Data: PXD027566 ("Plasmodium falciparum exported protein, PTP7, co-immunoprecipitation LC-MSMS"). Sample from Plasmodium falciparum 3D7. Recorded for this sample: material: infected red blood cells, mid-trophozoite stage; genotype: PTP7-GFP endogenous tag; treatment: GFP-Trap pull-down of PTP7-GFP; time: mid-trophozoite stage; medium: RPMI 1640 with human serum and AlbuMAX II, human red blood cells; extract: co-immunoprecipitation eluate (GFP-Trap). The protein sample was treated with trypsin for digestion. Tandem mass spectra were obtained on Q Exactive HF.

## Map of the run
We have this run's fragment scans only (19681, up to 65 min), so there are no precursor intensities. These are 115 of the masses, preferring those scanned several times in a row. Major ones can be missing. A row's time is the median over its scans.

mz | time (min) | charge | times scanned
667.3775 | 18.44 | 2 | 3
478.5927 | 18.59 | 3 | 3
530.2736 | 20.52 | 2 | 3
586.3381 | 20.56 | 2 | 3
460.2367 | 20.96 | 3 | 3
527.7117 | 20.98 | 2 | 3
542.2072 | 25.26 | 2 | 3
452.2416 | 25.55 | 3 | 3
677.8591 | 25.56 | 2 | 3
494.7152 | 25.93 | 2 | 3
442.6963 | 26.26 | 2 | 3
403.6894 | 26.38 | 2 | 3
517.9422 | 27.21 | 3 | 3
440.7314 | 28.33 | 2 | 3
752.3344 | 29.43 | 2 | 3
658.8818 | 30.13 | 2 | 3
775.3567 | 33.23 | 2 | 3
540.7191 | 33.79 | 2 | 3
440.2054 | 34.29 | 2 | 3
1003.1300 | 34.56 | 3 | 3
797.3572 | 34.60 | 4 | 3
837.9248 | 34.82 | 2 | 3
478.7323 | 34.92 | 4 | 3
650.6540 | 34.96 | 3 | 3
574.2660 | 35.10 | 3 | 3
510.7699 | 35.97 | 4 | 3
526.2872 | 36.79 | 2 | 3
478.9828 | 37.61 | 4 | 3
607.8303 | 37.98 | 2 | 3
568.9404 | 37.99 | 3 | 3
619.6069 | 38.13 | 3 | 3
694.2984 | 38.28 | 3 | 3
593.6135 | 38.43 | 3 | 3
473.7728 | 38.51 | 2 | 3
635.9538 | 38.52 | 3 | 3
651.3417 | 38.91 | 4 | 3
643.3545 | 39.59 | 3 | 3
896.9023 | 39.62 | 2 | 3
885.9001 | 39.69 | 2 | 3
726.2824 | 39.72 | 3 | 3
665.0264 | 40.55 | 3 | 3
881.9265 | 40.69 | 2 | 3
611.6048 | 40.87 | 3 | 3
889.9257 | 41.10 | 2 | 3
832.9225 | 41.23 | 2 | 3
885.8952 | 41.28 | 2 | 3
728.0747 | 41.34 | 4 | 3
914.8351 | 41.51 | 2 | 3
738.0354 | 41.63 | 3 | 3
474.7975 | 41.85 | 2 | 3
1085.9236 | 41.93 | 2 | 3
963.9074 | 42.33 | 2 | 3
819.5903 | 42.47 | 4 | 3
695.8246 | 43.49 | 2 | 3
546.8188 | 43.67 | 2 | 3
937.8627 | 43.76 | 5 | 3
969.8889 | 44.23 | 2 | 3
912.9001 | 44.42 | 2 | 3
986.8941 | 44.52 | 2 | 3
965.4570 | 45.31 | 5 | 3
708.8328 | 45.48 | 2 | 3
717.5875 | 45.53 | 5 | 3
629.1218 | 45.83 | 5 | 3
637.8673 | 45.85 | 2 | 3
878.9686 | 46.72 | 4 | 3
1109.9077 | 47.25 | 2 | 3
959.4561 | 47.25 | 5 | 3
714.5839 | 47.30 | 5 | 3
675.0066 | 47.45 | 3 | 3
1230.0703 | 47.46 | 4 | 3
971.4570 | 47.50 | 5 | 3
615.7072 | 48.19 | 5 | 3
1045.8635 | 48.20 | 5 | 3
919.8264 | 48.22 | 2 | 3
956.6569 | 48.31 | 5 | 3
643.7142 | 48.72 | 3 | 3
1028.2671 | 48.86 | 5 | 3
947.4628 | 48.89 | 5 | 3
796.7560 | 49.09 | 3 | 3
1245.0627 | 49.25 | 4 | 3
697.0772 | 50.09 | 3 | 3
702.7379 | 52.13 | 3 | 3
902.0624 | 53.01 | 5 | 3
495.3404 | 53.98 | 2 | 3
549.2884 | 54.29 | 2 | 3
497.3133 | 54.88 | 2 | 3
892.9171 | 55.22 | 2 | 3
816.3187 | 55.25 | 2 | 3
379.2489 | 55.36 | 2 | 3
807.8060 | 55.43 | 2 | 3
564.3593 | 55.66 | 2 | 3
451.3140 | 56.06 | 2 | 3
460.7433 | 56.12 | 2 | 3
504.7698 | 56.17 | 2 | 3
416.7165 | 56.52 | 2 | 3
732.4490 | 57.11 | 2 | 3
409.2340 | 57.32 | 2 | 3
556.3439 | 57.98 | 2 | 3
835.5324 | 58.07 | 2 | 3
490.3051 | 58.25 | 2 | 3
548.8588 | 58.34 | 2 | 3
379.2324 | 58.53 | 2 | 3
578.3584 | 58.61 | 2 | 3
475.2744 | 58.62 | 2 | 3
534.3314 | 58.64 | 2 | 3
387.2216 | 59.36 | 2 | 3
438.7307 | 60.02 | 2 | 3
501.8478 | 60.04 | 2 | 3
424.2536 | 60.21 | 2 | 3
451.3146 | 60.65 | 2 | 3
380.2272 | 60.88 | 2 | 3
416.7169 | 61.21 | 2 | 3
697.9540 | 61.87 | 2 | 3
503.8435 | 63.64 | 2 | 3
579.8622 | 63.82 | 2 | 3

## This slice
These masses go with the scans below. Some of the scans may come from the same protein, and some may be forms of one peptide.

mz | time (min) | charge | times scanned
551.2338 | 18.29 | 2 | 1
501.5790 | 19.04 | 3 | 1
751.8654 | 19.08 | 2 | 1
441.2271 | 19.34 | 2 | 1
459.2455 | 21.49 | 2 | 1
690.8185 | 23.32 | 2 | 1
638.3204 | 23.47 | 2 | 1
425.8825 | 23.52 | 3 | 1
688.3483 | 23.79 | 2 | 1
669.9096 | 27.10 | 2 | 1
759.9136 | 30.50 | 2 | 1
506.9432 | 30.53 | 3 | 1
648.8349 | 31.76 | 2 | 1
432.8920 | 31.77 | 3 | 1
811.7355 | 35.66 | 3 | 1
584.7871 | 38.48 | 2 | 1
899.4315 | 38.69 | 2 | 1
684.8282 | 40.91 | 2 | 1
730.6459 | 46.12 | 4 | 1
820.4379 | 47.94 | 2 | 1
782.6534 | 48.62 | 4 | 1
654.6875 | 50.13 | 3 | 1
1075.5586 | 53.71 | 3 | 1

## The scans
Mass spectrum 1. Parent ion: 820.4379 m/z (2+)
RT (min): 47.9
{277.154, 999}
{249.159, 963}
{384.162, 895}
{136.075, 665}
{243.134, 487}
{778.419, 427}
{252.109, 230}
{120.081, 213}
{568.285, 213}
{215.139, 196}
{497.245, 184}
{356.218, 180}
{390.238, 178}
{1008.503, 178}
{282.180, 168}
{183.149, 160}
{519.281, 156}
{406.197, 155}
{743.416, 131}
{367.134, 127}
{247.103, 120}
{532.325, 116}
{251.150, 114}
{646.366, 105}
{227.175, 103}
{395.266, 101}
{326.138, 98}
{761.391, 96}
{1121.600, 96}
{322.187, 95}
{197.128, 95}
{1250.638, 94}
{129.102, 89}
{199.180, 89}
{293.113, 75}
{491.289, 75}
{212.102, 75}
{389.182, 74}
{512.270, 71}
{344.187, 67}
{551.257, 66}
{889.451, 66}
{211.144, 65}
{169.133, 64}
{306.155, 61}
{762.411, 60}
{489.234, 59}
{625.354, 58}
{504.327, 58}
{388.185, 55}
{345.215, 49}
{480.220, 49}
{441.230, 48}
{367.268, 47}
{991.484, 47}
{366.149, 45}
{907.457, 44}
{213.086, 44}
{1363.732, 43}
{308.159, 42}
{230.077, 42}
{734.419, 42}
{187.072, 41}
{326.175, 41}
Suggested sequence: YLIEITEPIAIHNN (confidence 99%)
Fragment annotation:
{277.154, 999} b2
{249.159, 963} a2
{384.162, 895} y3
{136.075, 665} imm(Y)
{243.134, 487} IE internal
{778.419, 427} y7
{252.109, 230} HN internal
{120.081, 213} ?
{568.285, 213} y5
{215.139, 196} IT internal
{497.245, 184} y4
{356.218, 180} LIE internal
{390.238, 178} b3
{1008.503, 178} y9
{282.180, 168} PIA internal
{183.149, 160} PI-CO internal
{519.281, 156} b4
{406.197, 155} ?
{743.416, 131} ?
{367.134, 127} y3-NH3
{247.103, 120} y2
{532.325, 116} PIAIH internal
{251.150, 114} IH internal
{646.366, 105} PIAIHN internal
{227.175, 103} LI internal
{395.266, 101} PIAI internal
{326.138, 98} ?
{761.391, 96} y7-NH3
{1121.600, 96} y10
{322.187, 95} AIH internal
{197.128, 95} IT-H2O internal
{1250.638, 94} y11
{129.102, 89} ?
{199.180, 89} LI-CO internal
{293.113, 75} ?
{491.289, 75} a4
{212.102, 75} ?
{389.182, 74} ?
{512.270, 71} ?
{344.187, 67} ?
{551.257, 66} y5-NH3
{889.451, 66} y8-H2O
{211.144, 65} PI internal
{169.133, 64} ?
{306.155, 61} ?
{762.411, 60} ?
{489.234, 59} ?
{625.354, 58} ?
{504.327, 58} ?
{388.185, 55} ?
{345.215, 49} ?
{480.220, 49} y4-NH3
{441.230, 48} ITEP internal
{367.268, 47} ?
{991.484, 47} y9-NH3
{366.149, 45} y3-H2O
{907.457, 44} y8
{213.086, 44} ?
{1363.732, 43} y12
{308.159, 42} ?
{230.077, 42} y2-NH3
{734.419, 42} ?
{187.072, 41} ?
{326.175, 41} ?

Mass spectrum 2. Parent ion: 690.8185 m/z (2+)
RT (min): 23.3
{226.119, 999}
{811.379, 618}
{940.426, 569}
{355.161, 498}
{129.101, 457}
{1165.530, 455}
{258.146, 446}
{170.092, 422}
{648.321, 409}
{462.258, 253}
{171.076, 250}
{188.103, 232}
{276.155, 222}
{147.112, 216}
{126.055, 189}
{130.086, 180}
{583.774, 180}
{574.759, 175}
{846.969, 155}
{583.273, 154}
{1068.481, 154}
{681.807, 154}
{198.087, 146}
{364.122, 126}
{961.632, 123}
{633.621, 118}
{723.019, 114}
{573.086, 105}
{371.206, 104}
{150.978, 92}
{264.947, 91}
Suggested sequence: QSPQEYGESVEK (confidence 99%)
Fragment annotation:
{226.119, 999} PQ internal
{811.379, 618} y7
{940.426, 569} y8
{355.161, 498} PQE internal
{129.101, 457} y1-H2O
{1165.530, 455} y10
{258.146, 446} y2-H2O
{170.092, 422} ?
{648.321, 409} y6
{462.258, 253} y4
{171.076, 250} ?
{188.103, 232} a2
{276.155, 222} y2
{147.112, 216} y1
{126.055, 189} ?
{130.086, 180} y1-NH3
{583.774, 180} y10++ isotope
{574.759, 175} y10-NH3++
{846.969, 155} ?
{583.273, 154} y10++
{1068.481, 154} y9
{681.807, 154} parent-H2O++
{198.087, 146} b2-H2O
{364.122, 126} ?
{961.632, 123} ?
{633.621, 118} ?
{723.019, 114} ?
{573.086, 105} ?
{371.206, 104} ?
{150.978, 92} ?
{264.947, 91} ?

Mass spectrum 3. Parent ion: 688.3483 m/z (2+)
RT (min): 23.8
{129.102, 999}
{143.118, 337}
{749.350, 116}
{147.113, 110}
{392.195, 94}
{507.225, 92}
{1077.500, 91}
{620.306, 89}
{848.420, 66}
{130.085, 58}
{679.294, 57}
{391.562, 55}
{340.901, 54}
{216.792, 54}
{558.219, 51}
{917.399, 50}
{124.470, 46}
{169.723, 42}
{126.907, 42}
Suggested sequence: AVKNDVEIDNMK (confidence 99%)
Fragment annotation:
{129.102, 999} y1-H2O
{143.118, 337} a2
{749.350, 116} y6
{147.113, 110} y1
{392.195, 94} y3
{507.225, 92} y4
{1077.500, 91} y9
{620.306, 89} y5
{848.420, 66} y7
{130.085, 58} y1-NH3
{679.294, 57} ?
{391.562, 55} ?
{340.901, 54} ?
{216.792, 54} ?
{558.219, 51} ?
{917.399, 50} ?
{124.470, 46} ?
{169.723, 42} ?
{126.907, 42} ?

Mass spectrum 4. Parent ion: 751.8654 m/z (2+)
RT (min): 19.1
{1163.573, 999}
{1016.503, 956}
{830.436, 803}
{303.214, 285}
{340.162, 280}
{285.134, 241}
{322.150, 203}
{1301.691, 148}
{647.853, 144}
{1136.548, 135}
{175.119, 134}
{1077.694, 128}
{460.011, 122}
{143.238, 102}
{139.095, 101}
Suggested sequence: TTHFGEPTAEEKR (confidence 90%)
Fragment annotation:
{1163.573, 999} y10
{1016.503, 956} y9
{830.436, 803} y7
{303.214, 285} y2
{340.162, 280} b3
{285.134, 241} HF internal
{322.150, 203} b3-H2O
{1301.691, 148} ?
{647.853, 144} ?
{1136.548, 135} ?
{175.119, 134} y1
{1077.694, 128} ?
{460.011, 122} ?
{143.238, 102} ?
{139.095, 101} ?

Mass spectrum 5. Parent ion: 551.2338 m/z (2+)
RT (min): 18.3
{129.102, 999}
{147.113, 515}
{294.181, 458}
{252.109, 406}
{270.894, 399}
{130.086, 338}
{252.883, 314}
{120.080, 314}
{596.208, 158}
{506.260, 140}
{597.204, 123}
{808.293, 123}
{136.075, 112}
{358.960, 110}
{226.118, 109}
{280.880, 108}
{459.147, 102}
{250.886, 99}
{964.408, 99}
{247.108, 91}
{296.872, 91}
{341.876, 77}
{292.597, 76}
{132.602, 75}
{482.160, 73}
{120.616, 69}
Suggested sequence: HNDDNPDFK (confidence 99%)
Fragment annotation:
{129.102, 999} y1-H2O
{147.113, 515} y1
{294.181, 458} y2
{252.109, 406} b2
{270.894, 399} ?
{130.086, 338} y1-NH3
{252.883, 314} ?
{120.080, 314} imm(F)
{596.208, 158} b5
{506.260, 140} y4
{597.204, 123} ?
{808.293, 123} b7
{136.075, 112} ?
{358.960, 110} ?
{226.118, 109} ?
{280.880, 108} ?
{459.147, 102} NDDN internal
{250.886, 99} ?
{964.408, 99} y8
{247.108, 91} ?
{296.872, 91} ?
{341.876, 77} ?
{292.597, 76} ?
{132.602, 75} ?
{482.160, 73} b4
{120.616, 69} ?

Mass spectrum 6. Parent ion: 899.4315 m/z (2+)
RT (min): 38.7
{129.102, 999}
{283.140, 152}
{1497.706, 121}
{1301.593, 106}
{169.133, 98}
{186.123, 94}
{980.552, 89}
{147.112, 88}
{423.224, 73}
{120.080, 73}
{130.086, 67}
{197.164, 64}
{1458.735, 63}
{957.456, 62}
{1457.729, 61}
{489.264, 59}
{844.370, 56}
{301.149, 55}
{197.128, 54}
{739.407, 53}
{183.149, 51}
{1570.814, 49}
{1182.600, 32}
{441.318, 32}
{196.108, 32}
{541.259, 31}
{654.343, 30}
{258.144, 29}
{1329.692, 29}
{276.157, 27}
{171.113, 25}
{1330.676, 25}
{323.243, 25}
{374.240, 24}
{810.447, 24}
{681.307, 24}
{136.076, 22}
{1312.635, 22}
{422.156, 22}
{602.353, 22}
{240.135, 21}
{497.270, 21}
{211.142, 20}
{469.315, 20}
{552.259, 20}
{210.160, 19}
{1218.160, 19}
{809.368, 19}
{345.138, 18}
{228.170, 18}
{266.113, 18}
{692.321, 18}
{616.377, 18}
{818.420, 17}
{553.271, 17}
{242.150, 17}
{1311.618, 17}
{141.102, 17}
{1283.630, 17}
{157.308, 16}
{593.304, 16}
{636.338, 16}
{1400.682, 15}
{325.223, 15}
Suggested sequence: DGKPVSQELYEEFEK (confidence 99%)
Fragment annotation:
{129.102, 999} y1-H2O
{283.140, 152} b3-H2O
{1497.706, 121} y12
{1301.593, 106} y10
{169.133, 98} ?
{186.123, 94} ?
{980.552, 89} ?
{147.112, 88} y1
{423.224, 73} y3
{120.080, 73} imm(F)
{130.086, 67} y1-NH3
{197.164, 64} ?
{1458.735, 63} ?
{957.456, 62} y7
{1457.729, 61} ?
{489.264, 59} ?
{844.370, 56} y6
{301.149, 55} b3
{197.128, 54} ?
{739.407, 53} ?
{183.149, 51} ?
{1570.814, 49} ?
{1182.600, 32} ?
{441.318, 32} ?
{196.108, 32} ?
{541.259, 31} PVSQE internal
{654.343, 30} PVSQEL internal
{258.144, 29} y2-H2O
{1329.692, 29} ?
{276.157, 27} y2
{171.113, 25} ?
{1330.676, 25} ?
{323.243, 25} ?
{374.240, 24} ?
{810.447, 24} ?
{681.307, 24} y5
{136.076, 22} imm(Y)
{1312.635, 22} ?
{422.156, 22} YEE internal
{602.353, 22} ?
{240.135, 21} ?
{497.270, 21} b5
{211.142, 20} ?
{469.315, 20} ?
{552.259, 20} y4
{210.160, 19} ?
{1218.160, 19} ?
{809.368, 19} ?
{345.138, 18} SQE internal
{228.170, 18} ?
{266.113, 18} ?
{692.321, 18} y11-NH3++
{616.377, 18} ?
{818.420, 17} ?
{553.271, 17} ?
{242.150, 17} ?
{1311.618, 17} ?
{141.102, 17} ?
{1283.630, 17} ?
{157.308, 16} ?
{593.304, 16} ?
{636.338, 16} ?
{1400.682, 15} ?
{325.223, 15} KPV internal

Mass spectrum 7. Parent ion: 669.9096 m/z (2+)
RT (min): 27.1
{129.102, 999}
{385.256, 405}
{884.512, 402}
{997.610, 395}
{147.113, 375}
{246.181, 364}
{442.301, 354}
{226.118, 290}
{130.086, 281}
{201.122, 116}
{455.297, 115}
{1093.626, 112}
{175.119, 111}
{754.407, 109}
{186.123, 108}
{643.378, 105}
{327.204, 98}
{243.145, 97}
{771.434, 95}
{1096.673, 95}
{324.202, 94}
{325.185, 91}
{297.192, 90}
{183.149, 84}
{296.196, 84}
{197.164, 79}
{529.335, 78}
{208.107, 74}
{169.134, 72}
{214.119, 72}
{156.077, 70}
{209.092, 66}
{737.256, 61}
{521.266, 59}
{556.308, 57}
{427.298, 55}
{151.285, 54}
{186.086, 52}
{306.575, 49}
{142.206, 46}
Suggested sequence: KNVLLQNSPVVK (confidence 99%)
Fragment annotation:
{129.102, 999} y1-H2O
{385.256, 405} ?
{884.512, 402} y8
{997.610, 395} y9
{147.113, 375} y1
{246.181, 364} y2
{442.301, 354} y4
{226.118, 290} b2-NH3
{130.086, 281} y1-NH3
{201.122, 116} ?
{455.297, 115} b4
{1093.626, 112} b10
{175.119, 111} ?
{754.407, 109} y7-NH3
{186.123, 108} NV-CO internal
{643.378, 105} y6
{327.204, 98} NVL internal
{243.145, 97} b2
{771.434, 95} y7
{1096.673, 95} y10
{324.202, 94} b3-H2O
{325.185, 91} b3-NH3
{297.192, 90} ?
{183.149, 84} ?
{296.196, 84} PVV internal
{197.164, 79} ?
{529.335, 78} y5
{208.107, 74} ?
{169.134, 72} ?
{214.119, 72} NV internal
{156.077, 70} ?
{209.092, 66} ?
{737.256, 61} ?
{521.266, 59} ?
{556.308, 57} ?
{427.298, 55} ?
{151.285, 54} ?
{186.086, 52} ?
{306.575, 49} ?
{142.206, 46} ?

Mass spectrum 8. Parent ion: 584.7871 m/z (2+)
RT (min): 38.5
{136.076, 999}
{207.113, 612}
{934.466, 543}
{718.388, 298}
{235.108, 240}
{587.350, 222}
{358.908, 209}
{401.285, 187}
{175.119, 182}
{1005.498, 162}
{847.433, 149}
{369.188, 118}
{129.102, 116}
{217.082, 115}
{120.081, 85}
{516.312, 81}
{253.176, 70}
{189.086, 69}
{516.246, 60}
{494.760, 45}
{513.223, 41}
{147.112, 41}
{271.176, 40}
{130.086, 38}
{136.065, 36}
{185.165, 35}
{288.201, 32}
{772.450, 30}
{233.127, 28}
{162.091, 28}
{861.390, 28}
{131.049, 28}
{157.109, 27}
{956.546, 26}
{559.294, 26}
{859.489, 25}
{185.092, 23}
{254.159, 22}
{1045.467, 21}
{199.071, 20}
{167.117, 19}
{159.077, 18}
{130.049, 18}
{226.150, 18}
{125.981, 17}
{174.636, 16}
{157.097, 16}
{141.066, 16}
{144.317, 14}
Suggested sequence: YASEMADILR (confidence 99%)
Fragment annotation:
{136.076, 999} imm(Y)
{207.113, 612} a2
{934.466, 543} y8
{718.388, 298} y6
{235.108, 240} b2
{587.350, 222} y5
{358.908, 209} ?
{401.285, 187} y3
{175.119, 182} y1
{1005.498, 162} y9
{847.433, 149} y7
{369.188, 118} ?
{129.102, 116} ?
{217.082, 115} SE internal
{120.081, 85} ?
{516.312, 81} y4
{253.176, 70} ?
{189.086, 69} SE-CO internal
{516.246, 60} ?
{494.760, 45} ?
{513.223, 41} ?
{147.112, 41} ?
{271.176, 40} y2-NH3
{130.086, 38} ?
{136.065, 36} ?
{185.165, 35} ?
{288.201, 32} y2
{772.450, 30} ?
{233.127, 28} ?
{162.091, 28} ?
{861.390, 28} ?
{131.049, 28} ?
{157.109, 27} y1-H2O
{956.546, 26} ?
{559.294, 26} ?
{859.489, 25} ?
{185.092, 23} ?
{254.159, 22} ?
{1045.467, 21} ?
{199.071, 20} SE-H2O internal
{167.117, 19} ?
{159.077, 18} AS internal
{130.049, 18} ?
{226.150, 18} ?
{125.981, 17} ?
{174.636, 16} ?
{157.097, 16} ?
{141.066, 16} AS-H2O internal
{144.317, 14} ?

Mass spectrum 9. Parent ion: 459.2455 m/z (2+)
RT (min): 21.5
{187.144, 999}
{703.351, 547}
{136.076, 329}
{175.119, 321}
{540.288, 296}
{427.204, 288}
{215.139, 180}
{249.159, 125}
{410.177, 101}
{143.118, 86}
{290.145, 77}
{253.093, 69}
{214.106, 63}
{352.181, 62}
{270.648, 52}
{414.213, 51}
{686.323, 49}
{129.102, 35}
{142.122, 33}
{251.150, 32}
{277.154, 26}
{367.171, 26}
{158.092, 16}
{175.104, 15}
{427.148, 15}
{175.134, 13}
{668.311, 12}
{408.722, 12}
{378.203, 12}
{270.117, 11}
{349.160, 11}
Suggested sequence: TLYIHDR (confidence 99%)
Fragment annotation:
{187.144, 999} a2
{703.351, 547} y5
{136.076, 329} imm(Y)
{175.119, 321} y1
{540.288, 296} y4
{427.204, 288} y3
{215.139, 180} b2
{249.159, 125} LY-CO internal
{410.177, 101} y3-NH3
{143.118, 86} ?
{290.145, 77} y2
{253.093, 69} HD internal
{214.106, 63} ?
{352.181, 62} y5++
{270.648, 52} y4++
{414.213, 51} YIH internal
{686.323, 49} y5-NH3
{129.102, 35} ?
{142.122, 33} ?
{251.150, 32} IH internal
{277.154, 26} LY internal
{367.171, 26} ?
{158.092, 16} y1-NH3
{175.104, 15} ?
{427.148, 15} ?
{175.134, 13} ?
{668.311, 12} ?
{408.722, 12} y6++
{378.203, 12} b3
{270.117, 11} ?
{349.160, 11} ?

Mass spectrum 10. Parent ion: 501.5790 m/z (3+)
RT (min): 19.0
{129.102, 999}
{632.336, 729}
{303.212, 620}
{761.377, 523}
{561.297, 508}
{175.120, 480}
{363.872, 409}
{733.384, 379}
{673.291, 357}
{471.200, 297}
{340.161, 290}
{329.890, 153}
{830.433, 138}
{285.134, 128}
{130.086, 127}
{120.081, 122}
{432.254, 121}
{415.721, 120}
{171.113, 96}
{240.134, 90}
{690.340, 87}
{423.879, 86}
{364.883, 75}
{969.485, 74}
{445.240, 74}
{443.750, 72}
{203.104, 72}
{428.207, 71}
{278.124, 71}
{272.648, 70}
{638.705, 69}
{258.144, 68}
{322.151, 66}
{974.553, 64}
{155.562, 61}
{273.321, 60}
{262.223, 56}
The same neutral mass as scan 4, at another charge and at about the same time. Recurring here: that scan's b3, y1, y2 and y7.
Suggested sequence: TTHFGEPTAEEKR (confidence 99%)
Fragment annotation:
{129.102, 999} ?
{632.336, 729} y5
{303.212, 620} y2
{761.377, 523} ?
{561.297, 508} y4
{175.120, 480} y1
{363.872, 409} ?
{733.384, 379} y6
{673.291, 357} b6
{471.200, 297} HFGE internal
{340.161, 290} b3
{329.890, 153} ?
{830.433, 138} y7
{285.134, 128} HF internal
{130.086, 127} ?
{120.081, 122} imm(F)
{432.254, 121} y3
{415.721, 120} y7++
{171.113, 96} ?
{240.134, 90} EK-H2O internal
{690.340, 87} ?
{423.879, 86} ?
{364.883, 75} ?
{969.485, 74} ?
{445.240, 74} ?
{443.750, 72} ?
{203.104, 72} b2
{428.207, 71} ?
{278.124, 71} ?
{272.648, 70} ?
{638.705, 69} ?
{258.144, 68} EK internal
{322.151, 66} b3-H2O
{974.553, 64} ?
{155.562, 61} ?
{273.321, 60} ?
{262.223, 56} ?

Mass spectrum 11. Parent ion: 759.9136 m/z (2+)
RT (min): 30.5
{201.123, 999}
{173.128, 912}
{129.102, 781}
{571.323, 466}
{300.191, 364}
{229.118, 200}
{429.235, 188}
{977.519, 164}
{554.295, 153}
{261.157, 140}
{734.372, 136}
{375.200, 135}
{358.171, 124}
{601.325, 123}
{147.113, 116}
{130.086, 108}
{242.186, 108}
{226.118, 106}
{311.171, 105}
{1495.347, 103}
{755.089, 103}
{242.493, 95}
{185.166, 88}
Suggested sequence: SLVEIKDYPVNNK (confidence 99%)
Fragment annotation:
{201.123, 999} b2
{173.128, 912} a2
{129.102, 781} y1-H2O
{571.323, 466} y5
{300.191, 364} b3
{229.118, 200} VE internal
{429.235, 188} b4
{977.519, 164} y8
{554.295, 153} y5-NH3
{261.157, 140} y2
{734.372, 136} ?
{375.200, 135} y3
{358.171, 124} y3-NH3
{601.325, 123} y10-H2O++
{147.113, 116} y1
{130.086, 108} y1-NH3
{242.186, 108} IK internal
{226.118, 106} ?
{311.171, 105} PVN internal
{1495.347, 103} ?
{755.089, 103} ?
{242.493, 95} ?
{185.166, 88} ?

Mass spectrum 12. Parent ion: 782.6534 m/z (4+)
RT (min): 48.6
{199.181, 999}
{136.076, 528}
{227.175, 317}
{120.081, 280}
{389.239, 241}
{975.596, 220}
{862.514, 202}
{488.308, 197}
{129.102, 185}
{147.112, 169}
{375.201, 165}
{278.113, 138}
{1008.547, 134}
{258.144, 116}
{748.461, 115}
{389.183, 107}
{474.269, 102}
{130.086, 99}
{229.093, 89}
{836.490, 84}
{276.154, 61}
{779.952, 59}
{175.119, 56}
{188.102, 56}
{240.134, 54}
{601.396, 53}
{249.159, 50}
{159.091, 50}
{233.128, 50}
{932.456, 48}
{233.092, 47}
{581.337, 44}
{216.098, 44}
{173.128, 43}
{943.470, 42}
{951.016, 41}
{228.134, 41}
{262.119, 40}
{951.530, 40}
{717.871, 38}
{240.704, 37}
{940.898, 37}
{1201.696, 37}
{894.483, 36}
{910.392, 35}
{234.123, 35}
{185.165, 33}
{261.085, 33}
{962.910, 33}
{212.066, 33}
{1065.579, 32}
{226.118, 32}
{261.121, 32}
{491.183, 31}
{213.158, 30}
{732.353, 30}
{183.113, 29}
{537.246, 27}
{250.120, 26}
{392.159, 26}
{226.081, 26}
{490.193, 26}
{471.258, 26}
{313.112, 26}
Suggested sequence: IIYNNNFDDVNKKDDENVLNFLVLEK with an M+2 precursor (confidence 85%)
Fragment annotation:
{199.181, 999} a2
{136.076, 528} imm(Y)
{227.175, 317} b2
{120.081, 280} imm(F)
{389.239, 241} y3
{975.596, 220} y8
{862.514, 202} y7
{488.308, 197} y4
{129.102, 185} y1-H2O
{147.112, 169} y1
{375.201, 165} LNF internal
{278.113, 138} YN internal
{1008.547, 134} ?
{258.144, 116} y2-H2O
{748.461, 115} y6
{389.183, 107} ?
{474.269, 102} VLNF internal
{130.086, 99} y1-NH3
{229.093, 89} NN internal
{836.490, 84} ?
{276.154, 61} y2
{779.952, 59} ?
{175.119, 56} ?
{188.102, 56} ?
{240.134, 54} ?
{601.396, 53} y5
{249.159, 50} ?
{159.091, 50} ?
{233.128, 50} ?
{932.456, 48} ?
{233.092, 47} ?
{581.337, 44} ?
{216.098, 44} ?
{173.128, 43} ?
{943.470, 42} ?
{951.016, 41} y16-NH3++
{228.134, 41} LN internal
{262.119, 40} NF internal
{951.530, 40} ?
{717.871, 38} ?
{240.704, 37} ?
{940.898, 37} ?
{1201.696, 37} ?
{894.483, 36} ?
{910.392, 35} ?
{234.123, 35} NF-CO internal
{185.165, 33} VL-CO internal
{261.085, 33} ?
{962.910, 33} ?
{212.066, 33} ?
{1065.579, 32} ?
{226.118, 32} ?
{261.121, 32} ?
{491.183, 31} ?
{213.158, 30} VL internal
{732.353, 30} ?
{183.113, 29} ?
{537.246, 27} ?
{250.120, 26} YN-CO internal
{392.159, 26} YNN internal
{226.081, 26} ?
{490.193, 26} ?
{471.258, 26} ?
{313.112, 26} ?

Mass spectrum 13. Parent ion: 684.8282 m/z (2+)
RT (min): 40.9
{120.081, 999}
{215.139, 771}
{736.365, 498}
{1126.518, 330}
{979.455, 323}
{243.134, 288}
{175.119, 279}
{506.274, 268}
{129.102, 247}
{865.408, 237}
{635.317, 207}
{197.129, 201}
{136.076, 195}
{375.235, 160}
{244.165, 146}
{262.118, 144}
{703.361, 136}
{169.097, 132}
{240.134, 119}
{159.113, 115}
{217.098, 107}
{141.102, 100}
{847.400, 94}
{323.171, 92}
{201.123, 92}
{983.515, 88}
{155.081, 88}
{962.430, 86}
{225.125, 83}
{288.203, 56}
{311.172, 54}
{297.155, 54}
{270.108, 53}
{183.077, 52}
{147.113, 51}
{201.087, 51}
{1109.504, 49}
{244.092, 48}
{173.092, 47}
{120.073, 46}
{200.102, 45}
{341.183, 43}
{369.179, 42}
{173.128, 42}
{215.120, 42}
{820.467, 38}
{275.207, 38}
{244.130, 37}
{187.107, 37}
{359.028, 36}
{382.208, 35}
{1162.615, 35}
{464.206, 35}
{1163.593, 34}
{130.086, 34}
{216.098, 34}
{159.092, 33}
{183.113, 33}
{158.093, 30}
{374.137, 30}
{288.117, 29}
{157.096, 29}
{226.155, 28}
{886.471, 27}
Suggested sequence: ELFNETEMSLR (confidence 99%)
Fragment annotation:
{120.081, 999} imm(F)
{215.139, 771} a2
{736.365, 498} y6
{1126.518, 330} y9
{979.455, 323} y8
{243.134, 288} b2
{175.119, 279} y1
{506.274, 268} y4
{129.102, 247} ?
{865.408, 237} y7
{635.317, 207} y5
{197.129, 201} ?
{136.076, 195} ?
{375.235, 160} y3
{244.165, 146} ?
{262.118, 144} FN internal
{703.361, 136} ?
{169.097, 132} ?
{240.134, 119} ?
{159.113, 115} ?
{217.098, 107} ?
{141.102, 100} ?
{847.400, 94} y7-H2O
{323.171, 92} ?
{201.123, 92} SL internal
{983.515, 88} ?
{155.081, 88} ?
{962.430, 86} y8-NH3
{225.125, 83} b2-H2O
{288.203, 56} y2
{311.172, 54} ?
{297.155, 54} ?
{270.108, 53} ?
{183.077, 52} ?
{147.113, 51} ?
{201.087, 51} ?
{1109.504, 49} ?
{244.092, 48} NE internal
{173.092, 47} ?
{120.073, 46} ?
{200.102, 45} ?
{341.183, 43} ?
{369.179, 42} ?
{173.128, 42} SL-CO internal
{215.120, 42} ?
{820.467, 38} ?
{275.207, 38} ?
{244.130, 37} ?
{187.107, 37} ?
{359.028, 36} ?
{382.208, 35} ?
{1162.615, 35} ?
{464.206, 35} ?
{1163.593, 34} ?
{130.086, 34} ?
{216.098, 34} NE-CO internal
{159.092, 33} ?
{183.113, 33} SL-H2O internal
{158.093, 30} y1-NH3
{374.137, 30} ?
{288.117, 29} ?
{157.096, 29} ?
{226.155, 28} ?
{886.471, 27} ?

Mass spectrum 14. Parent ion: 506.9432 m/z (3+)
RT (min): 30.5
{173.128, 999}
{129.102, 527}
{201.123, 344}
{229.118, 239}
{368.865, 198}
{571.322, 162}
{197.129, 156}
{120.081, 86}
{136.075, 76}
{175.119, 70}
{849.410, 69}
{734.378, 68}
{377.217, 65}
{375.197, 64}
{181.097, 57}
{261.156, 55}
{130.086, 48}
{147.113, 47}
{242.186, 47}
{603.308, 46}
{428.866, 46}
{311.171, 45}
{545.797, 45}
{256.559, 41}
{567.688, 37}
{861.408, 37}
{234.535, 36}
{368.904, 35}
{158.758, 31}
Same neutral mass as scan 11, in a different charge state and at about the same time. Shared peaks include that scan's b2, y1, y2, y3 and y5.
Suggested sequence: SLVEIKDYPVNNK (confidence 99%)
Fragment annotation:
{173.128, 999} a2
{129.102, 527} y1-H2O
{201.123, 344} b2
{229.118, 239} VE internal
{368.865, 198} ?
{571.322, 162} y5
{197.129, 156} PV internal
{120.081, 86} ?
{136.075, 76} imm(Y)
{175.119, 70} ?
{849.410, 69} y7
{734.378, 68} y6
{377.217, 65} ?
{375.197, 64} y3
{181.097, 57} ?
{261.156, 55} y2
{130.086, 48} y1-NH3
{147.113, 47} y1
{242.186, 47} IK internal
{603.308, 46} ?
{428.866, 46} ?
{311.171, 45} PVN internal
{545.797, 45} y9++
{256.559, 41} ?
{567.688, 37} ?
{861.408, 37} ?
{234.535, 36} ?
{368.904, 35} ?
{158.758, 31} ?

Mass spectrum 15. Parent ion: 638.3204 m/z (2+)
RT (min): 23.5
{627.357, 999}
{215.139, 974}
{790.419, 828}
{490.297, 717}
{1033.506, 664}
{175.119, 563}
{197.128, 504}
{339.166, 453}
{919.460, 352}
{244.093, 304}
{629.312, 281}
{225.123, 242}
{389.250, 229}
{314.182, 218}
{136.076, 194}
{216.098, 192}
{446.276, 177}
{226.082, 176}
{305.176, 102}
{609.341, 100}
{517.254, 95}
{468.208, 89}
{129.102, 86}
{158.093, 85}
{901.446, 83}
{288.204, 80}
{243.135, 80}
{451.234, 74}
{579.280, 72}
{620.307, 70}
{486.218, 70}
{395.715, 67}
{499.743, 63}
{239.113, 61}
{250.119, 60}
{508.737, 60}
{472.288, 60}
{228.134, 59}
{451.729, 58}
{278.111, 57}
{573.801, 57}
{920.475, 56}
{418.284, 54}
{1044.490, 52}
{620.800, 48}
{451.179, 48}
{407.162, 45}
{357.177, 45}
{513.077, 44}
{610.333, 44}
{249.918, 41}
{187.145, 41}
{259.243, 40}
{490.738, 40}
Suggested sequence: ELNEYHTTIR (confidence 99%)
Fragment annotation:
{627.357, 999} y5
{215.139, 974} a2
{790.419, 828} y6
{490.297, 717} y4
{1033.506, 664} y8
{175.119, 563} y1
{197.128, 504} ?
{339.166, 453} b3-H2O
{919.460, 352} y7
{244.093, 304} NE internal
{629.312, 281} parent-H2O++
{225.123, 242} b2-H2O
{389.250, 229} y3
{314.182, 218} y5++
{136.076, 194} imm(Y)
{216.098, 192} NE-CO internal
{446.276, 177} ?
{226.082, 176} NE-H2O internal
{305.176, 102} y5-H2O++
{609.341, 100} y5-H2O
{517.254, 95} y8++
{468.208, 89} b4-H2O
{129.102, 86} ?
{158.093, 85} y1-NH3
{901.446, 83} y7-H2O
{288.204, 80} y2
{243.135, 80} b2
{451.234, 74} y7-H2O++
{579.280, 72} ?
{620.307, 70} ?
{486.218, 70} b4
{395.715, 67} y6++
{499.743, 63} ?
{239.113, 61} HT internal
{250.119, 60} ?
{508.737, 60} y8-NH3++
{472.288, 60} y4-H2O
{228.134, 59} LN internal
{451.729, 58} y7-NH3++
{278.111, 57} ?
{573.801, 57} y9++
{920.475, 56} ?
{418.284, 54} ?
{1044.490, 52} ?
{620.800, 48} ?
{451.179, 48} ?
{407.162, 45} ?
{357.177, 45} b3
{513.077, 44} ?
{610.333, 44} y5-NH3
{249.918, 41} ?
{187.145, 41} ?
{259.243, 40} ?
{490.738, 40} ?

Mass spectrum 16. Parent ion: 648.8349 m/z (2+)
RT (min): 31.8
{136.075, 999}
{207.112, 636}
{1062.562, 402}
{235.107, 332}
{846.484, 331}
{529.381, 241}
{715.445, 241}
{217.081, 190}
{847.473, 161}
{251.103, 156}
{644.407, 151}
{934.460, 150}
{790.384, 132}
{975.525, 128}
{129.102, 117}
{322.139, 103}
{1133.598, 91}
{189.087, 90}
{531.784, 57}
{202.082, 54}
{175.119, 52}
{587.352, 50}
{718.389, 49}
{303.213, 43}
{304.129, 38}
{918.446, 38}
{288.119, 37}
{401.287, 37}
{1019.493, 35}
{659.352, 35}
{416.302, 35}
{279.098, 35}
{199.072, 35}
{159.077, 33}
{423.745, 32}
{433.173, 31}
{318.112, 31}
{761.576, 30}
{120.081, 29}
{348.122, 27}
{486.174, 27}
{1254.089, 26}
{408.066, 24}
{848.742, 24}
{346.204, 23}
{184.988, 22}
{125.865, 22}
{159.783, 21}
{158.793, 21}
Relative to scan 8, the neutral mass is about 128.10 Da heavier. Shared peaks include that scan's b2. Shifted by that mass: scan 8's y1 to 303.213 (y2 here), y3 to 529.381 (y4 here), y4 to 644.407 (y5 here), y5 to 715.445 (y6 here), y6 to 846.484 (y7 here).
Suggested sequence: YASEMADILRK (confidence 99%)
Fragment annotation:
{136.075, 999} imm(Y)
{207.112, 636} a2
{1062.562, 402} y9
{235.107, 332} b2
{846.484, 331} y7
{529.381, 241} y4
{715.445, 241} y6
{217.081, 190} SE internal
{847.473, 161} ?
{251.103, 156} ?
{644.407, 151} y5
{934.460, 150} ?
{790.384, 132} ?
{975.525, 128} y8
{129.102, 117} y1-H2O
{322.139, 103} b3
{1133.598, 91} y10
{189.087, 90} SE-CO internal
{531.784, 57} y9++
{202.082, 54} ?
{175.119, 52} ?
{587.352, 50} ?
{718.389, 49} ?
{303.213, 43} y2
{304.129, 38} b3-H2O
{918.446, 38} ?
{288.119, 37} ASE internal
{401.287, 37} ?
{1019.493, 35} ?
{659.352, 35} ?
{416.302, 35} ?
{279.098, 35} ?
{199.072, 35} SE-H2O internal
{159.077, 33} AS internal
{423.745, 32} y7++
{433.173, 31} b4-H2O
{318.112, 31} MAD internal
{761.576, 30} ?
{120.081, 29} ?
{348.122, 27} SEM internal
{486.174, 27} ?
{1254.089, 26} ?
{408.066, 24} ?
{848.742, 24} ?
{346.204, 23} ?
{184.988, 22} ?
{125.865, 22} ?
{159.783, 21} ?
{158.793, 21} ?

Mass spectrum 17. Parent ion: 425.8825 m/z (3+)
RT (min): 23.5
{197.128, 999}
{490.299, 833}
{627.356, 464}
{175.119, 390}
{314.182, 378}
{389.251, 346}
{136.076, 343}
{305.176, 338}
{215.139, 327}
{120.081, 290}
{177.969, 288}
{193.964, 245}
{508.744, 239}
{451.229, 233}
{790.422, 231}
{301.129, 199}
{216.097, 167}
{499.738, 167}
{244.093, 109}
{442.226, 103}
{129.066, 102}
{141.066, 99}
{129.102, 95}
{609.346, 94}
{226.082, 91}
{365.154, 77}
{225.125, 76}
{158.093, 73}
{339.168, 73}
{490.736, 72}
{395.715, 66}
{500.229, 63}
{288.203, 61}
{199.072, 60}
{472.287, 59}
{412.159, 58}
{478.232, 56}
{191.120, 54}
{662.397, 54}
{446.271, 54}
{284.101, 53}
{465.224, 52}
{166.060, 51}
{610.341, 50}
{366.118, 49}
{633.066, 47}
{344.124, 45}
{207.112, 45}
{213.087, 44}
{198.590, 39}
Same neutral mass as scan 15, in a different charge state and at about the same time. The peaks in common include scan 15's y1, y2, y3, y4, y5, y5++, y6 and y6++.
Suggested sequence: ELNEYHTTIR (confidence 99%)
Fragment annotation:
{197.128, 999} ?
{490.299, 833} y4
{627.356, 464} y5
{175.119, 390} y1
{314.182, 378} y5++
{389.251, 346} y3
{136.076, 343} imm(Y)
{305.176, 338} y5-H2O++
{215.139, 327} a2
{120.081, 290} ?
{177.969, 288} ?
{193.964, 245} ?
{508.744, 239} y8-NH3++
{451.229, 233} y7-H2O++
{790.422, 231} y6
{301.129, 199} YH internal
{216.097, 167} NE-CO internal
{499.738, 167} ?
{244.093, 109} NE internal
{442.226, 103} ?
{129.066, 102} ?
{141.066, 99} ?
{129.102, 95} ?
{609.346, 94} y5-H2O
{226.082, 91} NE-H2O internal
{365.154, 77} ?
{225.125, 76} b2-H2O
{158.093, 73} y1-NH3
{339.168, 73} b3-H2O
{490.736, 72} ?
{395.715, 66} y6++
{500.229, 63} ?
{288.203, 61} y2
{199.072, 60} ?
{472.287, 59} y4-H2O
{412.159, 58} ?
{478.232, 56} ?
{191.120, 54} ?
{662.397, 54} ?
{446.271, 54} ?
{284.101, 53} ?
{465.224, 52} ?
{166.060, 51} ?
{610.341, 50} ?
{366.118, 49} ?
{633.066, 47} ?
{344.124, 45} ?
{207.112, 45} ?
{213.087, 44} ?
{198.590, 39} ?

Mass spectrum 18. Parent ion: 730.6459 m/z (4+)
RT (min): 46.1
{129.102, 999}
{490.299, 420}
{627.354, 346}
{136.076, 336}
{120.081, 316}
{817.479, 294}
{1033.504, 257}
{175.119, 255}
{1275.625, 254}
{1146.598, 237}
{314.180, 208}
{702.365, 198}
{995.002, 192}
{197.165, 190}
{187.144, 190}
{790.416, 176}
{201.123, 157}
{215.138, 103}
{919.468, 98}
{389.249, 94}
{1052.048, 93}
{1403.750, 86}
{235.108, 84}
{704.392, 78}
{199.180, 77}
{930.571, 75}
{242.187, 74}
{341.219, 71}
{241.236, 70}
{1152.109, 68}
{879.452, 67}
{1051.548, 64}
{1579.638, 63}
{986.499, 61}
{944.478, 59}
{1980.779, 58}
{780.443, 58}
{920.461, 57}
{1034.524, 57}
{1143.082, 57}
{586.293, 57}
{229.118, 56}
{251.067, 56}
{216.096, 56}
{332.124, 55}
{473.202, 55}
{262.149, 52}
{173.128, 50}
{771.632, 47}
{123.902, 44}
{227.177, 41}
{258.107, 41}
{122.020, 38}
Suggested sequence: KLLDFSLLTNQEIKELNEYHTTIR with an M+1 precursor (confidence 99%)
Fragment annotation:
{129.102, 999} ?
{490.299, 420} y4
{627.354, 346} y5
{136.076, 336} imm(Y)
{120.081, 316} imm(F)
{817.479, 294} b7
{1033.504, 257} y8
{175.119, 255} y1
{1275.625, 254} y10
{1146.598, 237} y9
{314.180, 208} y5++
{702.365, 198} y11++
{995.002, 192} y16++
{197.165, 190} ?
{187.144, 190} LT-CO internal
{790.416, 176} y6
{201.123, 157} SL internal
{215.138, 103} LT internal
{919.468, 98} y7
{389.249, 94} y3
{1052.048, 93} y17++ isotope
{1403.750, 86} y11
{235.108, 84} FS internal
{704.392, 78} b6
{199.180, 77} LL-CO internal
{930.571, 75} b8
{242.187, 74} b2
{341.219, 71} ?
{241.236, 70} ?
{1152.109, 68} ?
{879.452, 67} ?
{1051.548, 64} y17++
{1579.638, 63} ?
{986.499, 61} y16-NH3++
{944.478, 59} y15++
{1980.779, 58} ?
{780.443, 58} ?
{920.461, 57} ?
{1034.524, 57} ?
{1143.082, 57} y19-NH3++
{586.293, 57} ?
{229.118, 56} LD internal
{251.067, 56} ?
{216.096, 56} TN internal
{332.124, 55} ?
{473.202, 55} ?
{262.149, 52} ?
{173.128, 50} SL-CO internal
{771.632, 47} ?
{123.902, 44} ?
{227.177, 41} LL internal
{258.107, 41} QE internal
{122.020, 38} ?

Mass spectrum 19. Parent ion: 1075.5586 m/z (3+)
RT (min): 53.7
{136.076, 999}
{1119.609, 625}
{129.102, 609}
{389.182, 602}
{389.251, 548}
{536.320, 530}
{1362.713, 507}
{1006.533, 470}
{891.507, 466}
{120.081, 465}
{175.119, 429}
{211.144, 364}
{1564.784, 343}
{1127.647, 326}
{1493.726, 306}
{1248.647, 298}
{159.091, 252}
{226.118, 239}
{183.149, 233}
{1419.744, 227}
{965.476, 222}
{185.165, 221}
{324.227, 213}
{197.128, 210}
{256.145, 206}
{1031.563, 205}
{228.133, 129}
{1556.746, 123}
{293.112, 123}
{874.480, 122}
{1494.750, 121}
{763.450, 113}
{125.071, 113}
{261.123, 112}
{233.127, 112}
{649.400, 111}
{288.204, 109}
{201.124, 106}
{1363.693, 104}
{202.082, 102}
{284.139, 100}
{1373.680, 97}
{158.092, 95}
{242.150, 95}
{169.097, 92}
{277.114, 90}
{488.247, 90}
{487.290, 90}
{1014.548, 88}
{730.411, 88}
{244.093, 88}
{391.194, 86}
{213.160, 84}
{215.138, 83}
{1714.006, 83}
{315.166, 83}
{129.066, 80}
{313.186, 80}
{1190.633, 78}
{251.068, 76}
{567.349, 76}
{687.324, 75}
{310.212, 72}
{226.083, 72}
Suggested sequence: DKPILYVNALYELQAMNELDQNLFTLR (confidence 98%)
Fragment annotation:
{136.076, 999} imm(Y)
{1119.609, 625} y9
{129.102, 609} ?
{389.182, 602} ?
{389.251, 548} y3
{536.320, 530} y4
{1362.713, 507} y11
{1006.533, 470} y8
{891.507, 466} y7
{120.081, 465} imm(F)
{175.119, 429} y1
{211.144, 364} PI internal
{1564.784, 343} y13
{1127.647, 326} b10
{1493.726, 306} y12
{1248.647, 298} y10
{159.091, 252} ?
{226.118, 239} b2-H2O
{183.149, 233} PI-CO internal
{1419.744, 227} b12
{965.476, 222} ?
{185.165, 221} ?
{324.227, 213} PIL internal
{197.128, 210} TL-H2O internal
{256.145, 206} ?
{1031.563, 205} ?
{228.133, 129} NL internal
{1556.746, 123} ?
{293.112, 123} YE internal
{874.480, 122} y7-NH3
{1494.750, 121} ?
{763.450, 113} y6
{125.071, 113} ?
{261.123, 112} ?
{233.127, 112} ?
{649.400, 111} y5
{288.204, 109} y2
{201.124, 106} ?
{1363.693, 104} ?
{202.082, 102} ?
{284.139, 100} ?
{1373.680, 97} ?
{158.092, 95} y1-NH3
{242.150, 95} LQ internal
{169.097, 92} ?
{277.114, 90} ?
{488.247, 90} ?
{487.290, 90} PILY internal
{1014.548, 88} b9
{730.411, 88} b6
{244.093, 88} NE internal
{391.194, 86} ?
{213.160, 84} ?
{215.138, 83} TL internal
{1714.006, 83} ?
{315.166, 83} ?
{129.066, 80} ?
{313.186, 80} a3
{1190.633, 78} ?
{251.068, 76} ?
{567.349, 76} b5
{687.324, 75} ?
{310.212, 72} ?
{226.083, 72} NE-H2O internal

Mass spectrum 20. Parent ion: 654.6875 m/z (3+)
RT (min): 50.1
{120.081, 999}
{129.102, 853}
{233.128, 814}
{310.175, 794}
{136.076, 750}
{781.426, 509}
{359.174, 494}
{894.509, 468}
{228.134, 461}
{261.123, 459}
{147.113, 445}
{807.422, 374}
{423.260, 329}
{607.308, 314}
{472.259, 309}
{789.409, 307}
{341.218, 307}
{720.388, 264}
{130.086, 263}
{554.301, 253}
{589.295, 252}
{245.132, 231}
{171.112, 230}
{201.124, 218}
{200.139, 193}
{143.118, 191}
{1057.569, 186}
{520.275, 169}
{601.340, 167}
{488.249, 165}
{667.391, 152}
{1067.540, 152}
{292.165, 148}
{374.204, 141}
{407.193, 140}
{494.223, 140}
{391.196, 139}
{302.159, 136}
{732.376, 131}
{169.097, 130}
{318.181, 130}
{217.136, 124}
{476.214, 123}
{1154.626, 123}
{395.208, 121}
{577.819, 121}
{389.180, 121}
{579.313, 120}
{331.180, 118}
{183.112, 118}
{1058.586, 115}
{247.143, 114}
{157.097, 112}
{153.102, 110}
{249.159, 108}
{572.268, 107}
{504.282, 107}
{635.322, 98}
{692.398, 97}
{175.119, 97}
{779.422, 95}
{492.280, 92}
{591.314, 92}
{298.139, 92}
Suggested sequence: KYDISLSPYINLMIYK with an M+1 precursor (confidence 99%)
Fragment annotation:
{120.081, 999} ?
{129.102, 853} y1-H2O
{233.128, 814} PY-CO internal
{310.175, 794} y2
{136.076, 750} imm(Y)
{781.426, 509} y6
{359.174, 494} NLM internal
{894.509, 468} y7
{228.134, 461} IN internal
{261.123, 459} PY internal
{147.113, 445} y1
{807.422, 374} b7
{423.260, 329} y3
{607.308, 314} b5
{472.259, 309} INLM internal
{789.409, 307} b7-H2O
{341.218, 307} INL internal
{720.388, 264} b6
{130.086, 263} y1-NH3
{554.301, 253} y4
{589.295, 252} b5-H2O
{245.132, 231} LM internal
{171.112, 230} ?
{201.124, 218} IS internal
{200.139, 193} IN-CO internal
{143.118, 191} ?
{1057.569, 186} y8
{520.275, 169} b4
{601.340, 167} ?
{488.249, 165} PYIN internal
{667.391, 152} ?
{1067.540, 152} b9
{292.165, 148} b2
{374.204, 141} PYI internal
{407.193, 140} b3
{494.223, 140} ?
{391.196, 139} YIN internal
{302.159, 136} ?
{732.376, 131} PYINLM internal
{169.097, 130} ?
{318.181, 130} ?
{217.136, 124} LM-CO internal
{476.214, 123} ?
{1154.626, 123} y9
{395.208, 121} b7-H2O++
{577.819, 121} y9++
{389.180, 121} b3-H2O
{579.313, 120} a5
{331.180, 118} ?
{183.112, 118} IS-H2O internal
{1058.586, 115} ?
{247.143, 114} ?
{157.097, 112} ?
{153.102, 110} ?
{249.159, 108} ?
{572.268, 107} ?
{504.282, 107} YINL internal
{635.322, 98} ?
{692.398, 97} a6
{175.119, 97} ?
{779.422, 95} ?
{492.280, 92} a4
{591.314, 92} ?
{298.139, 92} ?

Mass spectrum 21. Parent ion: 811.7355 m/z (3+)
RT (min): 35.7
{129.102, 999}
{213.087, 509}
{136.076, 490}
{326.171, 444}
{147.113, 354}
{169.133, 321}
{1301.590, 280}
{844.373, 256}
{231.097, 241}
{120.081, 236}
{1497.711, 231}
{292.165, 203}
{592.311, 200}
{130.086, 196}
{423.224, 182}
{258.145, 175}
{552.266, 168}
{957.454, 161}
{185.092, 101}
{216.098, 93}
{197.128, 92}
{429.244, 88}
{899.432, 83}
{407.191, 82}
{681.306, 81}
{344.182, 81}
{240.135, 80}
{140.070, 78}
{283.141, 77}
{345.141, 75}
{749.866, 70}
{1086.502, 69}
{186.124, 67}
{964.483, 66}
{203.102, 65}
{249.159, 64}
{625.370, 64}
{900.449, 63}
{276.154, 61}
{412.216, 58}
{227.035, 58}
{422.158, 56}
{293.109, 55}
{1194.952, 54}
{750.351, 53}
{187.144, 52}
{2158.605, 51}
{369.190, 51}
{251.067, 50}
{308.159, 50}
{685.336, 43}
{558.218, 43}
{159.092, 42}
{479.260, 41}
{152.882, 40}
Suggested sequence: ETIYKDGKPVSQELYEEFEK with an M+1 precursor (confidence 99%)
Fragment annotation:
{129.102, 999} y1-H2O
{213.087, 509} b2-H2O
{136.076, 490} imm(Y)
{326.171, 444} b3-H2O
{147.113, 354} y1
{169.133, 321} PV-CO internal
{1301.590, 280} y10
{844.373, 256} y6
{231.097, 241} b2
{120.081, 236} imm(F)
{1497.711, 231} y12
{292.165, 203} YK internal
{592.311, 200} ?
{130.086, 196} y1-NH3
{423.224, 182} y3
{258.145, 175} y2-H2O
{552.266, 168} y4
{957.454, 161} y7
{185.092, 101} ?
{216.098, 93} SQ internal
{197.128, 92} PV internal
{429.244, 88} KDGK internal
{899.432, 83} y15++
{407.191, 82} YKD internal
{681.306, 81} y5
{344.182, 81} b3
{240.135, 80} ?
{140.070, 78} ?
{283.141, 77} ?
{345.141, 75} SQE internal
{749.866, 70} ?
{1086.502, 69} y8
{186.124, 67} GK internal
{964.483, 66} ?
{203.102, 65} a2
{249.159, 64} ?
{625.370, 64} ?
{900.449, 63} ?
{276.154, 61} y2
{412.216, 58} PVSQ internal
{227.035, 58} ?
{422.158, 56} YEE internal
{293.109, 55} ?
{1194.952, 54} ?
{750.351, 53} ?
{187.144, 52} ?
{2158.605, 51} ?
{369.190, 51} ?
{251.067, 50} ?
{308.159, 50} ?
{685.336, 43} ?
{558.218, 43} ?
{159.092, 42} ?
{479.260, 41} ?
{152.882, 40} ?

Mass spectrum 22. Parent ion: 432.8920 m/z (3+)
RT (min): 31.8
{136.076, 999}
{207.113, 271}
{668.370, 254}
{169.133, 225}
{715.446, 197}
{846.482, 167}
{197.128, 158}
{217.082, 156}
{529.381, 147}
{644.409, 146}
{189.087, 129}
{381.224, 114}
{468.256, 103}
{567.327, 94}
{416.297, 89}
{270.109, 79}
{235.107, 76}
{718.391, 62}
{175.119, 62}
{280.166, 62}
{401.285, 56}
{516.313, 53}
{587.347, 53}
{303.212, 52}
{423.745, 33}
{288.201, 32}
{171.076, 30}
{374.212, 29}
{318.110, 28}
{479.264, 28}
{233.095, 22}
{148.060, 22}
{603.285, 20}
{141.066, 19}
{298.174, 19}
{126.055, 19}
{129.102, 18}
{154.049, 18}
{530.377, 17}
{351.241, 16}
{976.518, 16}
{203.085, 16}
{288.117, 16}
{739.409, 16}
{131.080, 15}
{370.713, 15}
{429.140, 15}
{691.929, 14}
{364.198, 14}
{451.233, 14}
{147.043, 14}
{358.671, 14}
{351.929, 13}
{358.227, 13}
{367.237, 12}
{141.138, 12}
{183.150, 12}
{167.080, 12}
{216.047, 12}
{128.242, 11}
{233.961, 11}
Same neutral mass as scan 16, at another charge and at about the same time. The peaks in common include that scan's b2, y2, y4, y5, y6, y7 and y7++.
Suggested sequence: YASEMADILRK (confidence 99%)
Fragment annotation:
{136.076, 999} imm(Y)
{207.113, 271} a2
{668.370, 254} ?
{169.133, 225} ?
{715.446, 197} y6
{846.482, 167} y7
{197.128, 158} ?
{217.082, 156} SE internal
{529.381, 147} y4
{644.409, 146} y5
{189.087, 129} SE-CO internal
{381.224, 114} ?
{468.256, 103} ?
{567.327, 94} ?
{416.297, 89} y3
{270.109, 79} ASE-H2O internal
{235.107, 76} b2
{718.391, 62} ?
{175.119, 62} ?
{280.166, 62} ?
{401.285, 56} ?
{516.313, 53} ?
{587.347, 53} ?
{303.212, 52} y2
{423.745, 33} y7++
{288.201, 32} ?
{171.076, 30} ?
{374.212, 29} ?
{318.110, 28} MAD internal
{479.264, 28} y8-H2O++
{233.095, 22} ?
{148.060, 22} ?
{603.285, 20} ?
{141.066, 19} ?
{298.174, 19} ?
{126.055, 19} ?
{129.102, 18} y1-H2O
{154.049, 18} ?
{530.377, 17} ?
{351.241, 16} ?
{976.518, 16} ?
{203.085, 16} MA internal
{288.117, 16} ASE internal
{739.409, 16} ?
{131.080, 15} ?
{370.713, 15} ?
{429.140, 15} ?
{691.929, 14} ?
{364.198, 14} ?
{451.233, 14} ?
{147.043, 14} ?
{358.671, 14} ?
{351.929, 13} ?
{358.227, 13} y6++
{367.237, 12} ?
{141.138, 12} ?
{183.150, 12} ?
{167.080, 12} ?
{216.047, 12} ?
{128.242, 11} ?
{233.961, 11} ?

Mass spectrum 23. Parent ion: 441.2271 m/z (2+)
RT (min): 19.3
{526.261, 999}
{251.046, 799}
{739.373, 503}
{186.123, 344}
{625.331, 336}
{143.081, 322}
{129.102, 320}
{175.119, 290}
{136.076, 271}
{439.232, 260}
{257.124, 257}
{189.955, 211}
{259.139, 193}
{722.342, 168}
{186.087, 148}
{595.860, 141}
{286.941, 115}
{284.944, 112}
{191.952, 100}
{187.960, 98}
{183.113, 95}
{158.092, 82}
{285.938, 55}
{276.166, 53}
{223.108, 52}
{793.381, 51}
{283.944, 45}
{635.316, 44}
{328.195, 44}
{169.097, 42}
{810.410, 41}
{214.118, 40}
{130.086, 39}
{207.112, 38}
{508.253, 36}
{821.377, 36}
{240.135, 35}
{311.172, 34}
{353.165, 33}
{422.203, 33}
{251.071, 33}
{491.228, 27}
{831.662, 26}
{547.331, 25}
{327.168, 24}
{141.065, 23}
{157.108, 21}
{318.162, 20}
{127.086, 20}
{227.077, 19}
Suggested sequence: AANVSYTR (confidence 99%)
Fragment annotation:
{526.261, 999} y4
{251.046, 799} ?
{739.373, 503} y6
{186.123, 344} NV-CO internal
{625.331, 336} y5
{143.081, 322} b2
{129.102, 320} ?
{175.119, 290} y1
{136.076, 271} imm(Y)
{439.232, 260} y3
{257.124, 257} b3
{189.955, 211} ?
{259.139, 193} y2-NH3
{722.342, 168} y6-NH3
{186.087, 148} AN internal
{595.860, 141} ?
{286.941, 115} ?
{284.944, 112} ?
{191.952, 100} ?
{187.960, 98} ?
{183.113, 95} ?
{158.092, 82} y1-NH3
{285.938, 55} ?
{276.166, 53} y2
{223.108, 52} ?
{793.381, 51} y7-NH3
{283.944, 45} ?
{635.316, 44} ?
{328.195, 44} ?
{169.097, 42} ?
{810.410, 41} y7
{214.118, 40} NV internal
{130.086, 39} ?
{207.112, 38} ?
{508.253, 36} y4-H2O
{821.377, 36} ?
{240.135, 35} ?
{311.172, 34} ?
{353.165, 33} ?
{422.203, 33} y3-NH3
{251.071, 33} ?
{491.228, 27} ?
{831.662, 26} ?
{547.331, 25} ?
{327.168, 24} ?
{141.065, 23} ?
{157.108, 21} y1-H2O
{318.162, 20} ?
{127.086, 20} ?
{227.077, 19} ?

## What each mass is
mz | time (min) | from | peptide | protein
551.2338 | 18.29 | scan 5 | HNDDNPDFK | APP
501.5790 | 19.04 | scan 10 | TTHFGEPTAEEKR | APP
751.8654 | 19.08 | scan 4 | TTHFGEPTAEEKR | APP
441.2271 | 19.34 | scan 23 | AANVSYTR | ATP synthase subunit epsilon, mitochondrial, putative (Q8IBU5)
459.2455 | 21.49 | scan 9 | TLYIHDR | APP
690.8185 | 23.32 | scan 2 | QSPQEYGESVEK | APP
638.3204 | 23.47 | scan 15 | ELNEYHTTIR | APP
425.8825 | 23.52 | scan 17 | ELNEYHTTIR | APP
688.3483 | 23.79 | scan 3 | AVKNDVEIDNMK | APP
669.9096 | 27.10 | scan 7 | KNVLLQNSPVVK | APP
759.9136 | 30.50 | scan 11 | SLVEIKDYPVNNK | APP
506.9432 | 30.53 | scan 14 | SLVEIKDYPVNNK | APP
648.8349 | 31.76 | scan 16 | YASEMADILRK | ATP synthase subunit epsilon, mitochondrial, putative (Q8IBU5)
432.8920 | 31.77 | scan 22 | YASEMADILRK | ATP synthase subunit epsilon, mitochondrial, putative (Q8IBU5)
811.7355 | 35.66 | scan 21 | ETIYKDGKPVSQELYEEFEK with an M+1 precursor | ATP synthase subunit epsilon, mitochondrial, putative (Q8IBU5)
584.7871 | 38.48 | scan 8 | YASEMADILR | ATP synthase subunit epsilon, mitochondrial, putative (Q8IBU5)
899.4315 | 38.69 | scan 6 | DGKPVSQELYEEFEK | ATP synthase subunit epsilon, mitochondrial, putative (Q8IBU5)
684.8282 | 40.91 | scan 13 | ELFNETEMSLR | APP
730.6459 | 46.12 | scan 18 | KLLDFSLLTNQEIKELNEYHTTIR with an M+1 precursor | APP
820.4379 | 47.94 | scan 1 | YLIEITEPIAIHNN | APP
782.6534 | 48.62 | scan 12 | IIYNNNFDDVNKKDDENVLNFLVLEK with an M+2 precursor | APP
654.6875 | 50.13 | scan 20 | KYDISLSPYINLMIYK with an M+1 precursor | APP
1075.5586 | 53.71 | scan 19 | DKPILYVNALYELQAMNELDQNLFTLR | APP

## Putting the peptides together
- Scans 1, 2, 3, 4, 5, 7, 9, 10, 11, 12, 13, 14, 15, 17, 18, 19 and 20: 14 peptides of Aminopeptidase P (APP, A0A144A2H0). These scans cover residues 189-215, 269-314, 430-454, 459-470, 473-484, 509-519, 585-597, 720-743 and 752-777 of its 777 residues.
- Scans 6, 8, 16, 21, 22 and 23: 5 peptides of ATP synthase subunit epsilon, mitochondrial, putative (PF3D7_0715500, Q8IBU5). These scans cover residues 4-22 and 42-61 of its 71 residues.